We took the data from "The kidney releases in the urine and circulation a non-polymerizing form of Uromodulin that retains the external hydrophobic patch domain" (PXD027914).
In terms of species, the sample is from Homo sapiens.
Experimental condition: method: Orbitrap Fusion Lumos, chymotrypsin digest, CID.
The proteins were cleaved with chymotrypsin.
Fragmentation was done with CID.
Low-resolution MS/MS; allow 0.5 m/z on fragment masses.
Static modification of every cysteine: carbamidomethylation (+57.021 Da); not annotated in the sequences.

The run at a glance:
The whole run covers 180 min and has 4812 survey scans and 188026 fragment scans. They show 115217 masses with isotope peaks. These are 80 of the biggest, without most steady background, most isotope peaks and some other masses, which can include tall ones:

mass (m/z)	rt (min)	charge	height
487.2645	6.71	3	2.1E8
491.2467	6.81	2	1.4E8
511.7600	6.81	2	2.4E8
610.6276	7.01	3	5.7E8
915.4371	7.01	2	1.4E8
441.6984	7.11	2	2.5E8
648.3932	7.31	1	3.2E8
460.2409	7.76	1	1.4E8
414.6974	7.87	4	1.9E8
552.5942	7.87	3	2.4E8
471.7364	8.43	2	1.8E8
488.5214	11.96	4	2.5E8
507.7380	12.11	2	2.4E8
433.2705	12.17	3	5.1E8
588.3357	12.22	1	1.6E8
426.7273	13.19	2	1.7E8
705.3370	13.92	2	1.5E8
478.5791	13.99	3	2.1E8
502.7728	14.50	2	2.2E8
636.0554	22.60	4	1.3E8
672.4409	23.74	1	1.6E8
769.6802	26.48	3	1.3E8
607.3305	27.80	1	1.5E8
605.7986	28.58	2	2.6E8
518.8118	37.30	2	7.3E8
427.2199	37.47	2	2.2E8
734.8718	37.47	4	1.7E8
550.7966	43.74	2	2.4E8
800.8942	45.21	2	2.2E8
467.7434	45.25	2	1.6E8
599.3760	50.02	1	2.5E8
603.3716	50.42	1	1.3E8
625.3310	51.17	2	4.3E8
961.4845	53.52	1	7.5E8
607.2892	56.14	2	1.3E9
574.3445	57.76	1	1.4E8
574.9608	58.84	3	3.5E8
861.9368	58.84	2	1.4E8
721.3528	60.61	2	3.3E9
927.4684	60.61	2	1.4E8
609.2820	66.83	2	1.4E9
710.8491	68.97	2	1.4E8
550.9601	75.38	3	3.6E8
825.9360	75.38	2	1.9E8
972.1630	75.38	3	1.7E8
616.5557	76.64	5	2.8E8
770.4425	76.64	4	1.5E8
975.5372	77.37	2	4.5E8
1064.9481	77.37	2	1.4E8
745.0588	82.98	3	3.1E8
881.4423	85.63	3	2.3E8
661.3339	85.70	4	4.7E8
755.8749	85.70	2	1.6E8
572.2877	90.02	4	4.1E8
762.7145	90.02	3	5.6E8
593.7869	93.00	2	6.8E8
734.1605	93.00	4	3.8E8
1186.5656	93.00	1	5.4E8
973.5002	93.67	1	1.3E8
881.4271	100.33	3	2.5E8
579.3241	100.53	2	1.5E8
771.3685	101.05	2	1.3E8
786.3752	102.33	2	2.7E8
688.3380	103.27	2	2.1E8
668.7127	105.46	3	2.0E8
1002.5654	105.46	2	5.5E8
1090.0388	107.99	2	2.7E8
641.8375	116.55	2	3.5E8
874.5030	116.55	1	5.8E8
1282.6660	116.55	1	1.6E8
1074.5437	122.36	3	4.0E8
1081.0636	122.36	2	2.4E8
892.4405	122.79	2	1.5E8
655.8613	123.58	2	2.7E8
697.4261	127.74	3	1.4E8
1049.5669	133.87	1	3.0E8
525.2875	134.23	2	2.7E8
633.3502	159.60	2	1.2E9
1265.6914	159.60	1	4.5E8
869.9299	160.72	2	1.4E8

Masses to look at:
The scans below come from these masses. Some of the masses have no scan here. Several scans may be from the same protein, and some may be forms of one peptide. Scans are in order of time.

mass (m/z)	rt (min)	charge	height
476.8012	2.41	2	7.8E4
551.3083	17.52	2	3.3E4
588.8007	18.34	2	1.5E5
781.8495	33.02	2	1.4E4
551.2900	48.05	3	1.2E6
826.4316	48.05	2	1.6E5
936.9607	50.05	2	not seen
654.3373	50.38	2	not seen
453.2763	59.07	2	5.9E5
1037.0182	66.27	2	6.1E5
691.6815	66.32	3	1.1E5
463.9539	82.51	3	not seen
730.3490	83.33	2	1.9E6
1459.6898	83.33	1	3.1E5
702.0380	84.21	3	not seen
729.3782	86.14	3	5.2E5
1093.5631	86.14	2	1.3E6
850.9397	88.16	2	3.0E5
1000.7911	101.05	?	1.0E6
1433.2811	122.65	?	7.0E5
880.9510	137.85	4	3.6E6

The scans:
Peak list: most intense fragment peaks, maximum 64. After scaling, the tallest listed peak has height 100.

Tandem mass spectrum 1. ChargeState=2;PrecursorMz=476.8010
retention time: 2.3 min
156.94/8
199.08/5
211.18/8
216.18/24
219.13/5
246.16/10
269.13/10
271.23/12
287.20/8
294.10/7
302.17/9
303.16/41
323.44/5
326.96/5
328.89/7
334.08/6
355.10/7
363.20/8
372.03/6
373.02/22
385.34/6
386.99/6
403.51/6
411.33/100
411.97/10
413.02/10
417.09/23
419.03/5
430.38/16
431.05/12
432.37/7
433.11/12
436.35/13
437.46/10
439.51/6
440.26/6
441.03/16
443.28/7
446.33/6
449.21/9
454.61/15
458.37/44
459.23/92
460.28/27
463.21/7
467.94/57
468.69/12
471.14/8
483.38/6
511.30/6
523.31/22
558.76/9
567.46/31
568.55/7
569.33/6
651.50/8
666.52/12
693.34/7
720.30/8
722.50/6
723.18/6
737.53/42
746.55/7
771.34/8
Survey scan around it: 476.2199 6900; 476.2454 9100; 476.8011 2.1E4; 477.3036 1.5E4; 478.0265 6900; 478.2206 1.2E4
Peptide call: SKAVHKAVL
Estimated confidence: secure
Protein: Alpha-1-antitrypsin (SERPINA1, P01009)
Labelled peaks:
b2-NH3: 199.08
b2: 216.18
b3-H2O: 269.13
b3: 287.20
y3: 302.17
b8++: 411.33
y4: 430.38
precursor-H2O++: 467.94
b5: 523.31
y5: 567.46
y5 isotope: 568.55
b6: 651.50
y6: 666.52
b7: 722.50
y7: 737.53

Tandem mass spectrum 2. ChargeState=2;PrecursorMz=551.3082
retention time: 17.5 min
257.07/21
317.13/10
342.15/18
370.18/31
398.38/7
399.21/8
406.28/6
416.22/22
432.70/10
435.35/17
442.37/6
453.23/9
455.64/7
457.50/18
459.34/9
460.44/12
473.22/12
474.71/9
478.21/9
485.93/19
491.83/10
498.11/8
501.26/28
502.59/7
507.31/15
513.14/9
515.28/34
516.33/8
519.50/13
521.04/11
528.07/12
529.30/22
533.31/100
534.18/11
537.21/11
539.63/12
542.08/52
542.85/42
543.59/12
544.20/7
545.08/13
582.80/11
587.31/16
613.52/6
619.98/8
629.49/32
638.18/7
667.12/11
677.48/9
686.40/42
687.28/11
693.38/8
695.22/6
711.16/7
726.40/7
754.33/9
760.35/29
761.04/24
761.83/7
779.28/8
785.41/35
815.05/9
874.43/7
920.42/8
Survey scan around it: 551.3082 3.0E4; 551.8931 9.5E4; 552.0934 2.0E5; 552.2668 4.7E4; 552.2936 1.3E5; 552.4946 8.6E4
Peptide call: MGKVVNPTQK
Estimated confidence: secure
Protein: Alpha-1-antitrypsin (SERPINA1, P01009)
Labelled peaks:
b3: 317.13
b4-NH3: 399.21
b4: 416.22
y8++: 457.50
y4: 473.22
y9++: 485.93
b5: 515.28
b5 isotope: 516.33
precursor-H2O++: 542.08
y5: 587.31
b6: 629.49
y6: 686.40
y6 isotope: 687.28
b7: 726.40
y7: 785.41

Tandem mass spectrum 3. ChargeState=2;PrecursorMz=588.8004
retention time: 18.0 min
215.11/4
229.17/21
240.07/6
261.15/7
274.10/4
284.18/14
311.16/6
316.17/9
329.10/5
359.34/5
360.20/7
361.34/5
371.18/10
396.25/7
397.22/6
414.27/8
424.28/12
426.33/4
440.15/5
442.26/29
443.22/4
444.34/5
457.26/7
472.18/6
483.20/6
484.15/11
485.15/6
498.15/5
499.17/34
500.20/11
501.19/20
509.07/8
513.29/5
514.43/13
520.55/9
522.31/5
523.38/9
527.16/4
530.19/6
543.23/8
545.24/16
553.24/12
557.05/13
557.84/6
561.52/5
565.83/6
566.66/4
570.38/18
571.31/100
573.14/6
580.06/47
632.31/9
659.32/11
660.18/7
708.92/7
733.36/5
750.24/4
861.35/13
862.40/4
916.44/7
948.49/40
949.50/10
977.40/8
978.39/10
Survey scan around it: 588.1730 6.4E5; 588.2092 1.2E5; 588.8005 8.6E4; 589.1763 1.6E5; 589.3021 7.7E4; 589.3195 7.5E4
Peptide call: M[Oxidation]IEQNTKSPL
Estimated confidence: secure
Protein: Alpha-1-antitrypsin (SERPINA1, P01009)
Labelled peaks:
y2: 229.17
b2: 261.15
y3: 316.17
y4-H2O: 426.33
y4: 444.34
b4-NH3: 501.19
b9++: 523.38
y5: 545.24
precursor-H2O++: 580.06
b5: 632.31
y6: 659.32
b6: 733.36
b7: 861.35
b7 isotope: 862.40
y8: 916.44
b8: 948.49
b8 isotope: 949.50

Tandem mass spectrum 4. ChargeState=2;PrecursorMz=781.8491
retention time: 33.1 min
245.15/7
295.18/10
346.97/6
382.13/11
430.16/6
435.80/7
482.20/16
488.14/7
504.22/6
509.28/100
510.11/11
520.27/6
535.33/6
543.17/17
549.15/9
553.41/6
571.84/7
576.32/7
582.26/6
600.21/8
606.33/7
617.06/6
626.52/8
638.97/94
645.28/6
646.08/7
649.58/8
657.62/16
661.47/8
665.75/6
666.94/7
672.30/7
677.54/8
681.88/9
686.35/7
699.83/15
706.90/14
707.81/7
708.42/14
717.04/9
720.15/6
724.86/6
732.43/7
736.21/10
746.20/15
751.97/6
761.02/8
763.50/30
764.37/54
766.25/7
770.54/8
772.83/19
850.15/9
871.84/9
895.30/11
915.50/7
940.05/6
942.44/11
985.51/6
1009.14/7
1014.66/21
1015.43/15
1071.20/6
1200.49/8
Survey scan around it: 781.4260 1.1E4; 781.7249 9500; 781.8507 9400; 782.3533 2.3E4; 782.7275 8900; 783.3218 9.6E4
Peptide call: no peptide assigned

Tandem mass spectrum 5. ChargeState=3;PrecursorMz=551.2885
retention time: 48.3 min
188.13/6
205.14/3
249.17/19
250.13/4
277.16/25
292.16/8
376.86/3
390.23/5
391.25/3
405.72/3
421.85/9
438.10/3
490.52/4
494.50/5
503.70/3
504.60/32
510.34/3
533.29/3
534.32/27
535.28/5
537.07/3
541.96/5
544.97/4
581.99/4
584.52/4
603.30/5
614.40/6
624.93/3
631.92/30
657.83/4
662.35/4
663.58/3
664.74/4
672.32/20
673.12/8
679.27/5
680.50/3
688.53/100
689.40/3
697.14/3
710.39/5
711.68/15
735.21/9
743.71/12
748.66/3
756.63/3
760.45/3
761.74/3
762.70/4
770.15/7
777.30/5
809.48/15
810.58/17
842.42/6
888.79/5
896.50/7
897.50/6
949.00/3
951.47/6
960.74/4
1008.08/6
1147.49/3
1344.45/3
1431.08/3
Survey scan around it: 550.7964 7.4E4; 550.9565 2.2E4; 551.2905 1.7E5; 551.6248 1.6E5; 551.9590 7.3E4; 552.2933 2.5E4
Peptide call: IYLGSNRASGVPDRF
Estimated confidence: secure
Protein: Immunoglobulin kappa variable 2D-28 (IGKV2D-28, P01615)
Labelled peaks:
a2: 249.17
b2: 277.16
b3: 390.23
y12+++: 421.85
b10++: 510.34
y4 or b5: 534.32
y11++: 603.30
y12++: 631.92
y6-H2O: 672.32
y13++: 688.53
b14-H2O++: 735.21
b14++: 743.71
y14++: 770.15
y7: 777.30

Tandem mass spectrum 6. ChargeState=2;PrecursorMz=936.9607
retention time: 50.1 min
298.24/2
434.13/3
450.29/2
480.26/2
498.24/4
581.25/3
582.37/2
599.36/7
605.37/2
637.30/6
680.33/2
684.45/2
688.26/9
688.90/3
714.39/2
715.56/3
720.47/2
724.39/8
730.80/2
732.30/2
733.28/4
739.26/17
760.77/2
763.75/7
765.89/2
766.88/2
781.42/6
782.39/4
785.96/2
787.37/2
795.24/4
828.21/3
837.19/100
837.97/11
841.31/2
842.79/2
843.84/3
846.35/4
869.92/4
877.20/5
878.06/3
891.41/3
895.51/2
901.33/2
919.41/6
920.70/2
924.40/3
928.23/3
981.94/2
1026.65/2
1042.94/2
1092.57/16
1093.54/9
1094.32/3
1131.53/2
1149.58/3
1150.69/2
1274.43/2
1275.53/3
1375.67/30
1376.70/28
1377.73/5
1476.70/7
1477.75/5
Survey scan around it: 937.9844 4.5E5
Peptide call: SLPVTPGEPASISCRSSQ
Estimated confidence: secure
Protein: Immunoglobulin kappa variable 2D-28 (IGKV2D-28, P01615) (or a close relative)
Labelled peaks:
b3: 298.24
b5-H2O: 480.26
y5: 637.30
y13++: 688.26
y6: 724.39
y14++: 739.26
b8: 781.42
y16++: 837.19
y8: 924.40
y10: 1092.57
y10 isotope: 1093.54
b12: 1149.58
b12 isotope: 1150.69
y13: 1375.67
y13 isotope: 1376.70
y14: 1476.70
y14 isotope: 1477.75

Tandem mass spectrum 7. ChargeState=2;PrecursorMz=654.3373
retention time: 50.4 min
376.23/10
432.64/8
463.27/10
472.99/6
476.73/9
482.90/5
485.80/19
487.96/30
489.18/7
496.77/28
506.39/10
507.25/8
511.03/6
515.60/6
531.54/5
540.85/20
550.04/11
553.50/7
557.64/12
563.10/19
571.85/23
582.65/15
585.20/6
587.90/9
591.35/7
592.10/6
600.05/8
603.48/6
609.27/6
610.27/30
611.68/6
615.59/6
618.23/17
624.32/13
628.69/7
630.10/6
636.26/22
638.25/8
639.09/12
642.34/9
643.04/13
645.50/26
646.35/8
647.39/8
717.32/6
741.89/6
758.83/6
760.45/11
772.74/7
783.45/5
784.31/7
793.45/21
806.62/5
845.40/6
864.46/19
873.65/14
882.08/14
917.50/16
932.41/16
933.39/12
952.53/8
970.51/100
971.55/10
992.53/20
Peptide call: MIEQNTKSPLF
Estimated confidence: probable
Protein: Alpha-1-antitrypsin (SERPINA1, P01009)
Labelled peaks:
y3: 376.23
y4: 463.27
y5: 591.35
precursor-H2O++: 645.50
b6: 717.32
b7: 845.40
y8-NH3: 917.50
b8: 932.41
b8 isotope: 933.39

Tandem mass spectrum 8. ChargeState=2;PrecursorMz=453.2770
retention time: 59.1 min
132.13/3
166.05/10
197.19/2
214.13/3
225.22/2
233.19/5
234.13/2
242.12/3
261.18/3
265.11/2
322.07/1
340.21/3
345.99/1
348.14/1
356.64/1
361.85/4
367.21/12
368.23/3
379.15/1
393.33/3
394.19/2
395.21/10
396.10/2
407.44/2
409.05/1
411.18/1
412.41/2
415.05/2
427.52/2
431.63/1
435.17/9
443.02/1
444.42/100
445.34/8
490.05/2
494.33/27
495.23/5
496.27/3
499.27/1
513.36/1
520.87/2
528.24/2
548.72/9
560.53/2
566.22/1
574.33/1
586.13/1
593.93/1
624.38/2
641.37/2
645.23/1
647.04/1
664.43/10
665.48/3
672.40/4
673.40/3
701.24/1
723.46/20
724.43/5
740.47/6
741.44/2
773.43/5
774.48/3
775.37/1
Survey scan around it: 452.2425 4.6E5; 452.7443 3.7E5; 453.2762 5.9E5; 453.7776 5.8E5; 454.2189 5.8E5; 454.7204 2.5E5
Peptide call: QLGITKVF
Estimated confidence: secure
Protein: Alpha-1-antitrypsin (SERPINA1, P01009)
Labelled peaks:
y1: 166.05
a2: 214.13
b2: 242.12
y2: 265.11
y3: 393.33
b4-NH3: 395.21
b4-NH3 isotope: 396.10
precursor-H2O++: 444.42
y4: 494.33
b6-NH3: 624.38
y6: 664.43
y6 isotope: 665.48
b7-NH3: 723.46
b7-NH3 isotope: 724.43
b7: 740.47
b7 isotope: 741.44

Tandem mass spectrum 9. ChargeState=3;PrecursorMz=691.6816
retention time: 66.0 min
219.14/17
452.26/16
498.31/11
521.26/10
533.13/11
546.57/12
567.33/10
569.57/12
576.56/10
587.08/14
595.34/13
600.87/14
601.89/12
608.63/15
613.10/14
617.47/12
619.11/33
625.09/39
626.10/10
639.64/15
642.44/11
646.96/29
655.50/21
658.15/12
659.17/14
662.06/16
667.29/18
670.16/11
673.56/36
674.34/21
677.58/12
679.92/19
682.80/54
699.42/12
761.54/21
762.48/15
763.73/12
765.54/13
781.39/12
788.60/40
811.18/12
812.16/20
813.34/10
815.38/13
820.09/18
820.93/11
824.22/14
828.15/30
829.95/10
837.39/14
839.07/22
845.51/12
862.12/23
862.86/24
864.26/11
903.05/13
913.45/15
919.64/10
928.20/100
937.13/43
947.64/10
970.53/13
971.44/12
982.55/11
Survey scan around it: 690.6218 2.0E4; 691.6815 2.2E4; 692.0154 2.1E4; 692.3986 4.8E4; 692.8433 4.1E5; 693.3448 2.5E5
Against scan 6, the neutral mass is about 200.12 Da heavier. The peaks in common include that scan's b8. Moved by the same mass, divided by the ion's charge: that scan's b3 to 498.31 (b5 here), y5 to 837.39 (y7 here), y13++ to 788.60 (y15++ here), y14++ to 839.07 (y16++ here), y16++ to 937.13 (y18++ here).
Peptide call: SLPVTPGEPASISCRSSQSL
Estimated confidence: secure
Protein: Immunoglobulin kappa variable 2D-28 (IGKV2D-28, P01615) (or a close relative)
Labelled peaks:
y2: 219.14
b5: 498.31
y5: 521.26
b6: 595.34
b13++: 619.11
y12++: 646.96
b8: 781.39
y15++: 788.60
y7: 837.39
y16++: 839.07
b17++: 864.26
b18++: 928.20
y18++: 937.13

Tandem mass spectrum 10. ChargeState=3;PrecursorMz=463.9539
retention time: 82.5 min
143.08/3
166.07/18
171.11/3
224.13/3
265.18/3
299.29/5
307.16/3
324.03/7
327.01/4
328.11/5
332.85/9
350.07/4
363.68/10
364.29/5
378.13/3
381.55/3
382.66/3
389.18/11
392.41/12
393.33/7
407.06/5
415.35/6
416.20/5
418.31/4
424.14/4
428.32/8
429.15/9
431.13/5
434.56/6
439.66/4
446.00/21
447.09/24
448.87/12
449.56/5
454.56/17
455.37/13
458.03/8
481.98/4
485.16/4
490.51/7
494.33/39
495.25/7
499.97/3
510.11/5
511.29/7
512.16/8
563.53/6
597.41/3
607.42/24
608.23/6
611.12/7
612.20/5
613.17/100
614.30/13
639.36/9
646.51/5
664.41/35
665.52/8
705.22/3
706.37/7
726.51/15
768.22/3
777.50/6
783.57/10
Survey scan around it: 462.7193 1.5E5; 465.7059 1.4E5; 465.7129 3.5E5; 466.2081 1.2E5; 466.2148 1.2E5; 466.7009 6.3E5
Against scan 8, the neutral mass is about 484.30 Da heavier. The peaks in common include that scan's y1, y2, y4 and y6. Shifted by that mass: scan 8's b2 to 726.51 (b7 here).
Peptide call: KSVLGQLGITKVF
Estimated confidence: secure
Protein: Alpha-1-antitrypsin (SERPINA1, P01009)
Labelled peaks:
y1: 166.07
y2: 265.18
y6++: 332.85
b7++: 363.68
y7++: 389.18
b8++: 392.41
b4: 428.32
b9++: 448.87
precursor-H2O+++: 458.03
y9++: 481.98
y4: 494.33
y4 isotope: 495.25
b11++: 563.53
y5: 607.42
y5 isotope: 608.23
b12++: 613.17
y6: 664.41
y6 isotope: 665.52
b7: 726.51
y7: 777.50
b8: 783.57

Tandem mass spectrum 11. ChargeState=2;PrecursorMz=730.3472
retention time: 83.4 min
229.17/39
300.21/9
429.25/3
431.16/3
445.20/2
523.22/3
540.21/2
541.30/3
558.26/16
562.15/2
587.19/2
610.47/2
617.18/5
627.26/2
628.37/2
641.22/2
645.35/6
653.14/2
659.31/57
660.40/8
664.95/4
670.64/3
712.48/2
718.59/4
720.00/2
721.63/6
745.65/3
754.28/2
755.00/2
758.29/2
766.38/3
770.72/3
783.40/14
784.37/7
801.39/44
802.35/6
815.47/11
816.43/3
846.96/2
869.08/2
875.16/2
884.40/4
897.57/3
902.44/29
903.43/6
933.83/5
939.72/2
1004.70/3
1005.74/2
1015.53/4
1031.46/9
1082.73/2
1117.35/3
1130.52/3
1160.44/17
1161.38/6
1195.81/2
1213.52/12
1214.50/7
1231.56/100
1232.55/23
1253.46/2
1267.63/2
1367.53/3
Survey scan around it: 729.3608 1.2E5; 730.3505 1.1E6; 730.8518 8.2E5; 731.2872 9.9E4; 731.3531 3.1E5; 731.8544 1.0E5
Peptide call: SNGADLSGVTEEAPL
Estimated confidence: secure
Protein: Alpha-1-antitrypsin (SERPINA1, P01009)
Labelled peaks:
y2: 229.17
y3: 300.21
y4: 429.25
b5: 445.20
y5 or b6: 558.26
b7-H2O: 627.26
b7: 645.35
y6: 659.31
y6 isotope: 660.40
b9-H2O: 783.40
b9: 801.39
b9 isotope: 802.35
y8: 815.47
y8 isotope: 816.43
y9 or b10: 902.44
y10: 1015.53
b11: 1031.46
y11: 1130.52
b12: 1160.44
b12 isotope: 1161.38
b13-H2O: 1213.52
b13: 1231.56
b13 isotope: 1232.55

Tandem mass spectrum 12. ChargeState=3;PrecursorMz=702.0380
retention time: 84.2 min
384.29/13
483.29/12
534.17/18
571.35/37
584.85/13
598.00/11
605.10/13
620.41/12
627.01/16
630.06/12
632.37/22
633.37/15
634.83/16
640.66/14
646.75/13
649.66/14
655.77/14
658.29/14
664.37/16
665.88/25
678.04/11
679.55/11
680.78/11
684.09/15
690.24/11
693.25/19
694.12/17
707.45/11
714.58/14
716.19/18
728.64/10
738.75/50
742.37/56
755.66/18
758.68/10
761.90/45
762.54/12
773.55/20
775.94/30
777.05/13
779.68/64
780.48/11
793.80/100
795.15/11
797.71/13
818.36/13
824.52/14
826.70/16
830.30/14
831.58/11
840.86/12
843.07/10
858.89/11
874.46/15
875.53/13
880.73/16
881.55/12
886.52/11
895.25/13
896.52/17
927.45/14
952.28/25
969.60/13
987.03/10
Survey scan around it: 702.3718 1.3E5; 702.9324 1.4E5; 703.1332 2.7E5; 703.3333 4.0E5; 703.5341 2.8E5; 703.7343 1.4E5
Peptide call: unknown

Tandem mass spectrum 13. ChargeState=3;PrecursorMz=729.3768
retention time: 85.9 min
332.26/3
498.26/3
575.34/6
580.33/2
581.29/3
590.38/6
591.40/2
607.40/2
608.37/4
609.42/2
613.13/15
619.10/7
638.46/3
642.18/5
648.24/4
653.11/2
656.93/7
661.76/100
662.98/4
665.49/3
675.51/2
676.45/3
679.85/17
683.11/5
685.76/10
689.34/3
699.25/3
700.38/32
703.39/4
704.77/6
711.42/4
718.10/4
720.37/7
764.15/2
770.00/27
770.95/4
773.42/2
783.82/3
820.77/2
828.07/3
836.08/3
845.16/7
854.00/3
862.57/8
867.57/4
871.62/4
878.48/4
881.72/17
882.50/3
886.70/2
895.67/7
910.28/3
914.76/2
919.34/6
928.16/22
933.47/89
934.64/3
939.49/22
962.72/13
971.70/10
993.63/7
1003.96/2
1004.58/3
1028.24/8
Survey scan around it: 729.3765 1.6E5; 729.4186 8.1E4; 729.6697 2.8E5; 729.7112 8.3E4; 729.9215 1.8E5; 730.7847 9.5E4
Compared with scan 9, the neutral mass is about 113.09 Da heavier. Shared peaks include scan 9's b5 and b18++. Moved by the same mass, divided by the ion's charge: scan 9's y2 to 332.26 (y3 here), y12++ to 703.39 (y13++ here), y18++ to 993.63 (y19++ here).
Peptide call: SLPVTPGEPASISCRSSQSLL
Estimated confidence: secure
Protein: Immunoglobulin kappa variable 2D-28 (IGKV2D-28, P01615) (or a close relative)
Labelled peaks:
y3: 332.26
b5: 498.26
y13++: 703.39
b9: 878.48
b18++: 928.16
y8-NH3: 933.47
y8-NH3 isotope: 934.64
b19-H2O++: 962.72
b19++: 971.70
y19++: 993.63
b20++: 1028.24

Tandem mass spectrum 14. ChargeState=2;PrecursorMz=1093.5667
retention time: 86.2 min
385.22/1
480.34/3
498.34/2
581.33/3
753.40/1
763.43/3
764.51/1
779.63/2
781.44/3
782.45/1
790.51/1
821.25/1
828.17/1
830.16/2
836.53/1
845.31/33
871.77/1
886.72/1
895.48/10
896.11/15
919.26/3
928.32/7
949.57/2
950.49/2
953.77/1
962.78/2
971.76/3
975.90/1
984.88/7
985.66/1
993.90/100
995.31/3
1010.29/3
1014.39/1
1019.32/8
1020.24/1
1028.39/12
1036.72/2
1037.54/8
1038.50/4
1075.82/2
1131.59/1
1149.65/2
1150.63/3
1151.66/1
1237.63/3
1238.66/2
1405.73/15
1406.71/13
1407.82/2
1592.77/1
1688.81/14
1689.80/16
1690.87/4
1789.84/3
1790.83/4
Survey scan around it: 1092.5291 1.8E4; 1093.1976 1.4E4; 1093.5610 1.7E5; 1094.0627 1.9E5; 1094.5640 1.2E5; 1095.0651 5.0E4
Same neutral mass as scan 13, at another charge and at about the same time. Shared peaks include that scan's b5, b20++ and y19++.
Peptide call: SLPVTPGEPASISCRSSQSLL
Estimated confidence: probable
Protein: Immunoglobulin kappa variable 2D-28 (IGKV2D-28, P01615) (or a close relative)
Labelled peaks:
b5-H2O: 480.34
b5: 498.34
b8-H2O: 763.43
b8-H2O isotope: 764.51
b8: 781.44
b8 isotope: 782.45
y7: 790.51
y16++: 845.31
y17++: 895.48
b10: 949.57
y8: 950.49
y19++: 993.90
b20++: 1028.39
y9: 1037.54
y9 isotope: 1038.50
b12-H2O: 1131.59
b12: 1149.65
y10: 1150.63
y10 isotope: 1151.66
y11: 1237.63
y11 isotope: 1238.66
y13: 1405.73
y13 isotope: 1406.71
y16: 1688.81
y16 isotope: 1689.80
y17: 1789.84
y17 isotope: 1790.83

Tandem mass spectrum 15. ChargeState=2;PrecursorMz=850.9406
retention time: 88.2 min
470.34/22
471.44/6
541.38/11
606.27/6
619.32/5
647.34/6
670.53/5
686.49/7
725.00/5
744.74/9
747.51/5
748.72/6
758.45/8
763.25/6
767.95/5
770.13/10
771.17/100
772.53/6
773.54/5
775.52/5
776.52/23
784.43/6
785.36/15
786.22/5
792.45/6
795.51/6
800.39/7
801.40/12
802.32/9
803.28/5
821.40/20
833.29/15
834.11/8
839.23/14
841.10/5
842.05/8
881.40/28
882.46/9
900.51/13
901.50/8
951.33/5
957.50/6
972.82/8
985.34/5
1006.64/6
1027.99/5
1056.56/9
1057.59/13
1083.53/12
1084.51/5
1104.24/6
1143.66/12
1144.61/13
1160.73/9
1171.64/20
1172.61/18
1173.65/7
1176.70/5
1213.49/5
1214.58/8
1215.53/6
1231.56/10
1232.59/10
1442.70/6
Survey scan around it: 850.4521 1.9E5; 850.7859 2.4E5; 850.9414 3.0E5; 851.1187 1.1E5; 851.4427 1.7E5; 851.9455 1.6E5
Relative to scan 11, this peptide measures about 241.19 Da heavier. Shared peaks include that scan's b9 and b13. Shifted by that mass: scan 11's y2 to 470.34 (y4 here), y3 to 541.38 (y5 here), y4 to 670.53 (y6 here), y6 to 900.51 (y8 here), y8 to 1056.56 (y10 here).
Peptide call: SNGADLSGVTEEAPLKL
Estimated confidence: secure
Protein: Alpha-1-antitrypsin (SERPINA1, P01009)
Labelled peaks:
y4: 470.34
y4 isotope: 471.44
y5: 541.38
y6: 670.53
y13++: 686.49
b9-NH3: 784.43
b16++: 785.36
b9: 801.40
precursor-H2O++: 842.05
y8: 900.51
y8 isotope: 901.50
y10: 1056.56
y11: 1143.66
b13-H2O: 1213.49
b13-NH3: 1214.58
b13-NH3 isotope: 1215.53
b13: 1231.56
b13 isotope: 1232.59
y14: 1442.70

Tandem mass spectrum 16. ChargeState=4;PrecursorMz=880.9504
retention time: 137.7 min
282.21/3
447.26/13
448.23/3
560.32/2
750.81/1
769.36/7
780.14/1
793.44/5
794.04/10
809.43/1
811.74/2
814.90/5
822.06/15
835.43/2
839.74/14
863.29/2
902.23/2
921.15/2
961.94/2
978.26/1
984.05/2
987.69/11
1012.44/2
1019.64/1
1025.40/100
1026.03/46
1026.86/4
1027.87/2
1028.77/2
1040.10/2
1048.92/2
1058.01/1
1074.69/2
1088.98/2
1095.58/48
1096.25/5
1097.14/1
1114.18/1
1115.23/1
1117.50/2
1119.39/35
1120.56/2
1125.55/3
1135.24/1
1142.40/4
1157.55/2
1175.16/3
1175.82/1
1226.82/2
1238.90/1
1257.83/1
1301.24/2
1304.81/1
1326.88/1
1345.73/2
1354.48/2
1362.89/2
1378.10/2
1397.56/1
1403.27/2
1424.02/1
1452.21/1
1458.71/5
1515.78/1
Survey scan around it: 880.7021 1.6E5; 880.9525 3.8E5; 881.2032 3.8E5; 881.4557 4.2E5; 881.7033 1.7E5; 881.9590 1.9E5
Peptide call: ERQRGYHKN[Deamidated]SSQRHSISAMPKNLNSPN[Deamidated]GVLL
Estimated confidence: outside chance
Other candidates: ERQ[Deamidated]RGYHKNSSQRHSISAMPKNLNSPN[Deamidated]GVLL (outside chance); ERQRGYHKNSSQRHSISAMPKN[Deamidated]LNSPN[Deamidated]GVLL (outside chance); ERQRGYHKN[Deamidated]SSQRHSISAMPKN[Deamidated]LNSPNGVLL (outside chance)
The site of the modification is ambiguous.
Protein: Semaphorin-6D (SEMA6D, Q8NFY4), if the peptide is right
Labelled peaks for the leading candidate:
y15-H2O++: 769.36
b13++: 814.90
y16++: 835.43
y19++: 1025.40
y20++: 1088.98
b19-H2O++ or b19-NH3++: 1119.39

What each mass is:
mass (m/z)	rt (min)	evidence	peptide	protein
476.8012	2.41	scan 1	SKAVHKAVL	SERPINA1
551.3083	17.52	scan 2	MGKVVNPTQK	SERPINA1
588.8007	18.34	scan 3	M[Oxidation]IEQNTKSPL	SERPINA1
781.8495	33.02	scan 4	no label	-
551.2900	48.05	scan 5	IYLGSNRASGVPDRF	IGKV2D-28
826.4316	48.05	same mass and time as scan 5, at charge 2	IYLGSNRASGVPDRF	IGKV2D-28
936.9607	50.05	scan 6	SLPVTPGEPASISCRSSQ	IGKV2D-28 (or a close relative)
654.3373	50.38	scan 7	MIEQNTKSPLF	SERPINA1
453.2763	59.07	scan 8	QLGITKVF	SERPINA1
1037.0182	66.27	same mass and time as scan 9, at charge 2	SLPVTPGEPASISCRSSQSL	IGKV2D-28 (or a close relative)
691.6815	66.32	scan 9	SLPVTPGEPASISCRSSQSL	IGKV2D-28 (or a close relative)
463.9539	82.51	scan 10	KSVLGQLGITKVF	SERPINA1
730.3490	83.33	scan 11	SNGADLSGVTEEAPL	SERPINA1
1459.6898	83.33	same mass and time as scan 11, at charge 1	SNGADLSGVTEEAPL	SERPINA1
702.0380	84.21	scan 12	no label	-
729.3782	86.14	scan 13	SLPVTPGEPASISCRSSQSLL	IGKV2D-28 (or a close relative)
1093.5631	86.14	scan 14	SLPVTPGEPASISCRSSQSLL	IGKV2D-28 (or a close relative)
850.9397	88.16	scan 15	SNGADLSGVTEEAPLKL	SERPINA1
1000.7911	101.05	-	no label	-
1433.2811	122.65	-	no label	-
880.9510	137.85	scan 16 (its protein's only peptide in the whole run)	ERQRGYHKN[Deamidated]SSQRHSISAMPKNLNSPN[Deamidated]GVLL (only a guess)	SEMA6D, if the peptide is right (rests on one peptide)

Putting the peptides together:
- Scans 1, 2, 3, 7, 8, 10, 11 and 15: 8 peptides of Alpha-1-antitrypsin (SERPINA1, P01009). These scans cover residues 324-362 and 398-418 of its 418 residues.
- Scans 5, 6, 9, 13 and 14: 4 peptides of Immunoglobulin kappa variable 2D-28 (IGKV2D-28, P01615). These scans cover residues 30-50 and 73-87 of its 120 residues. 3 of the peptides could also come from a close relative.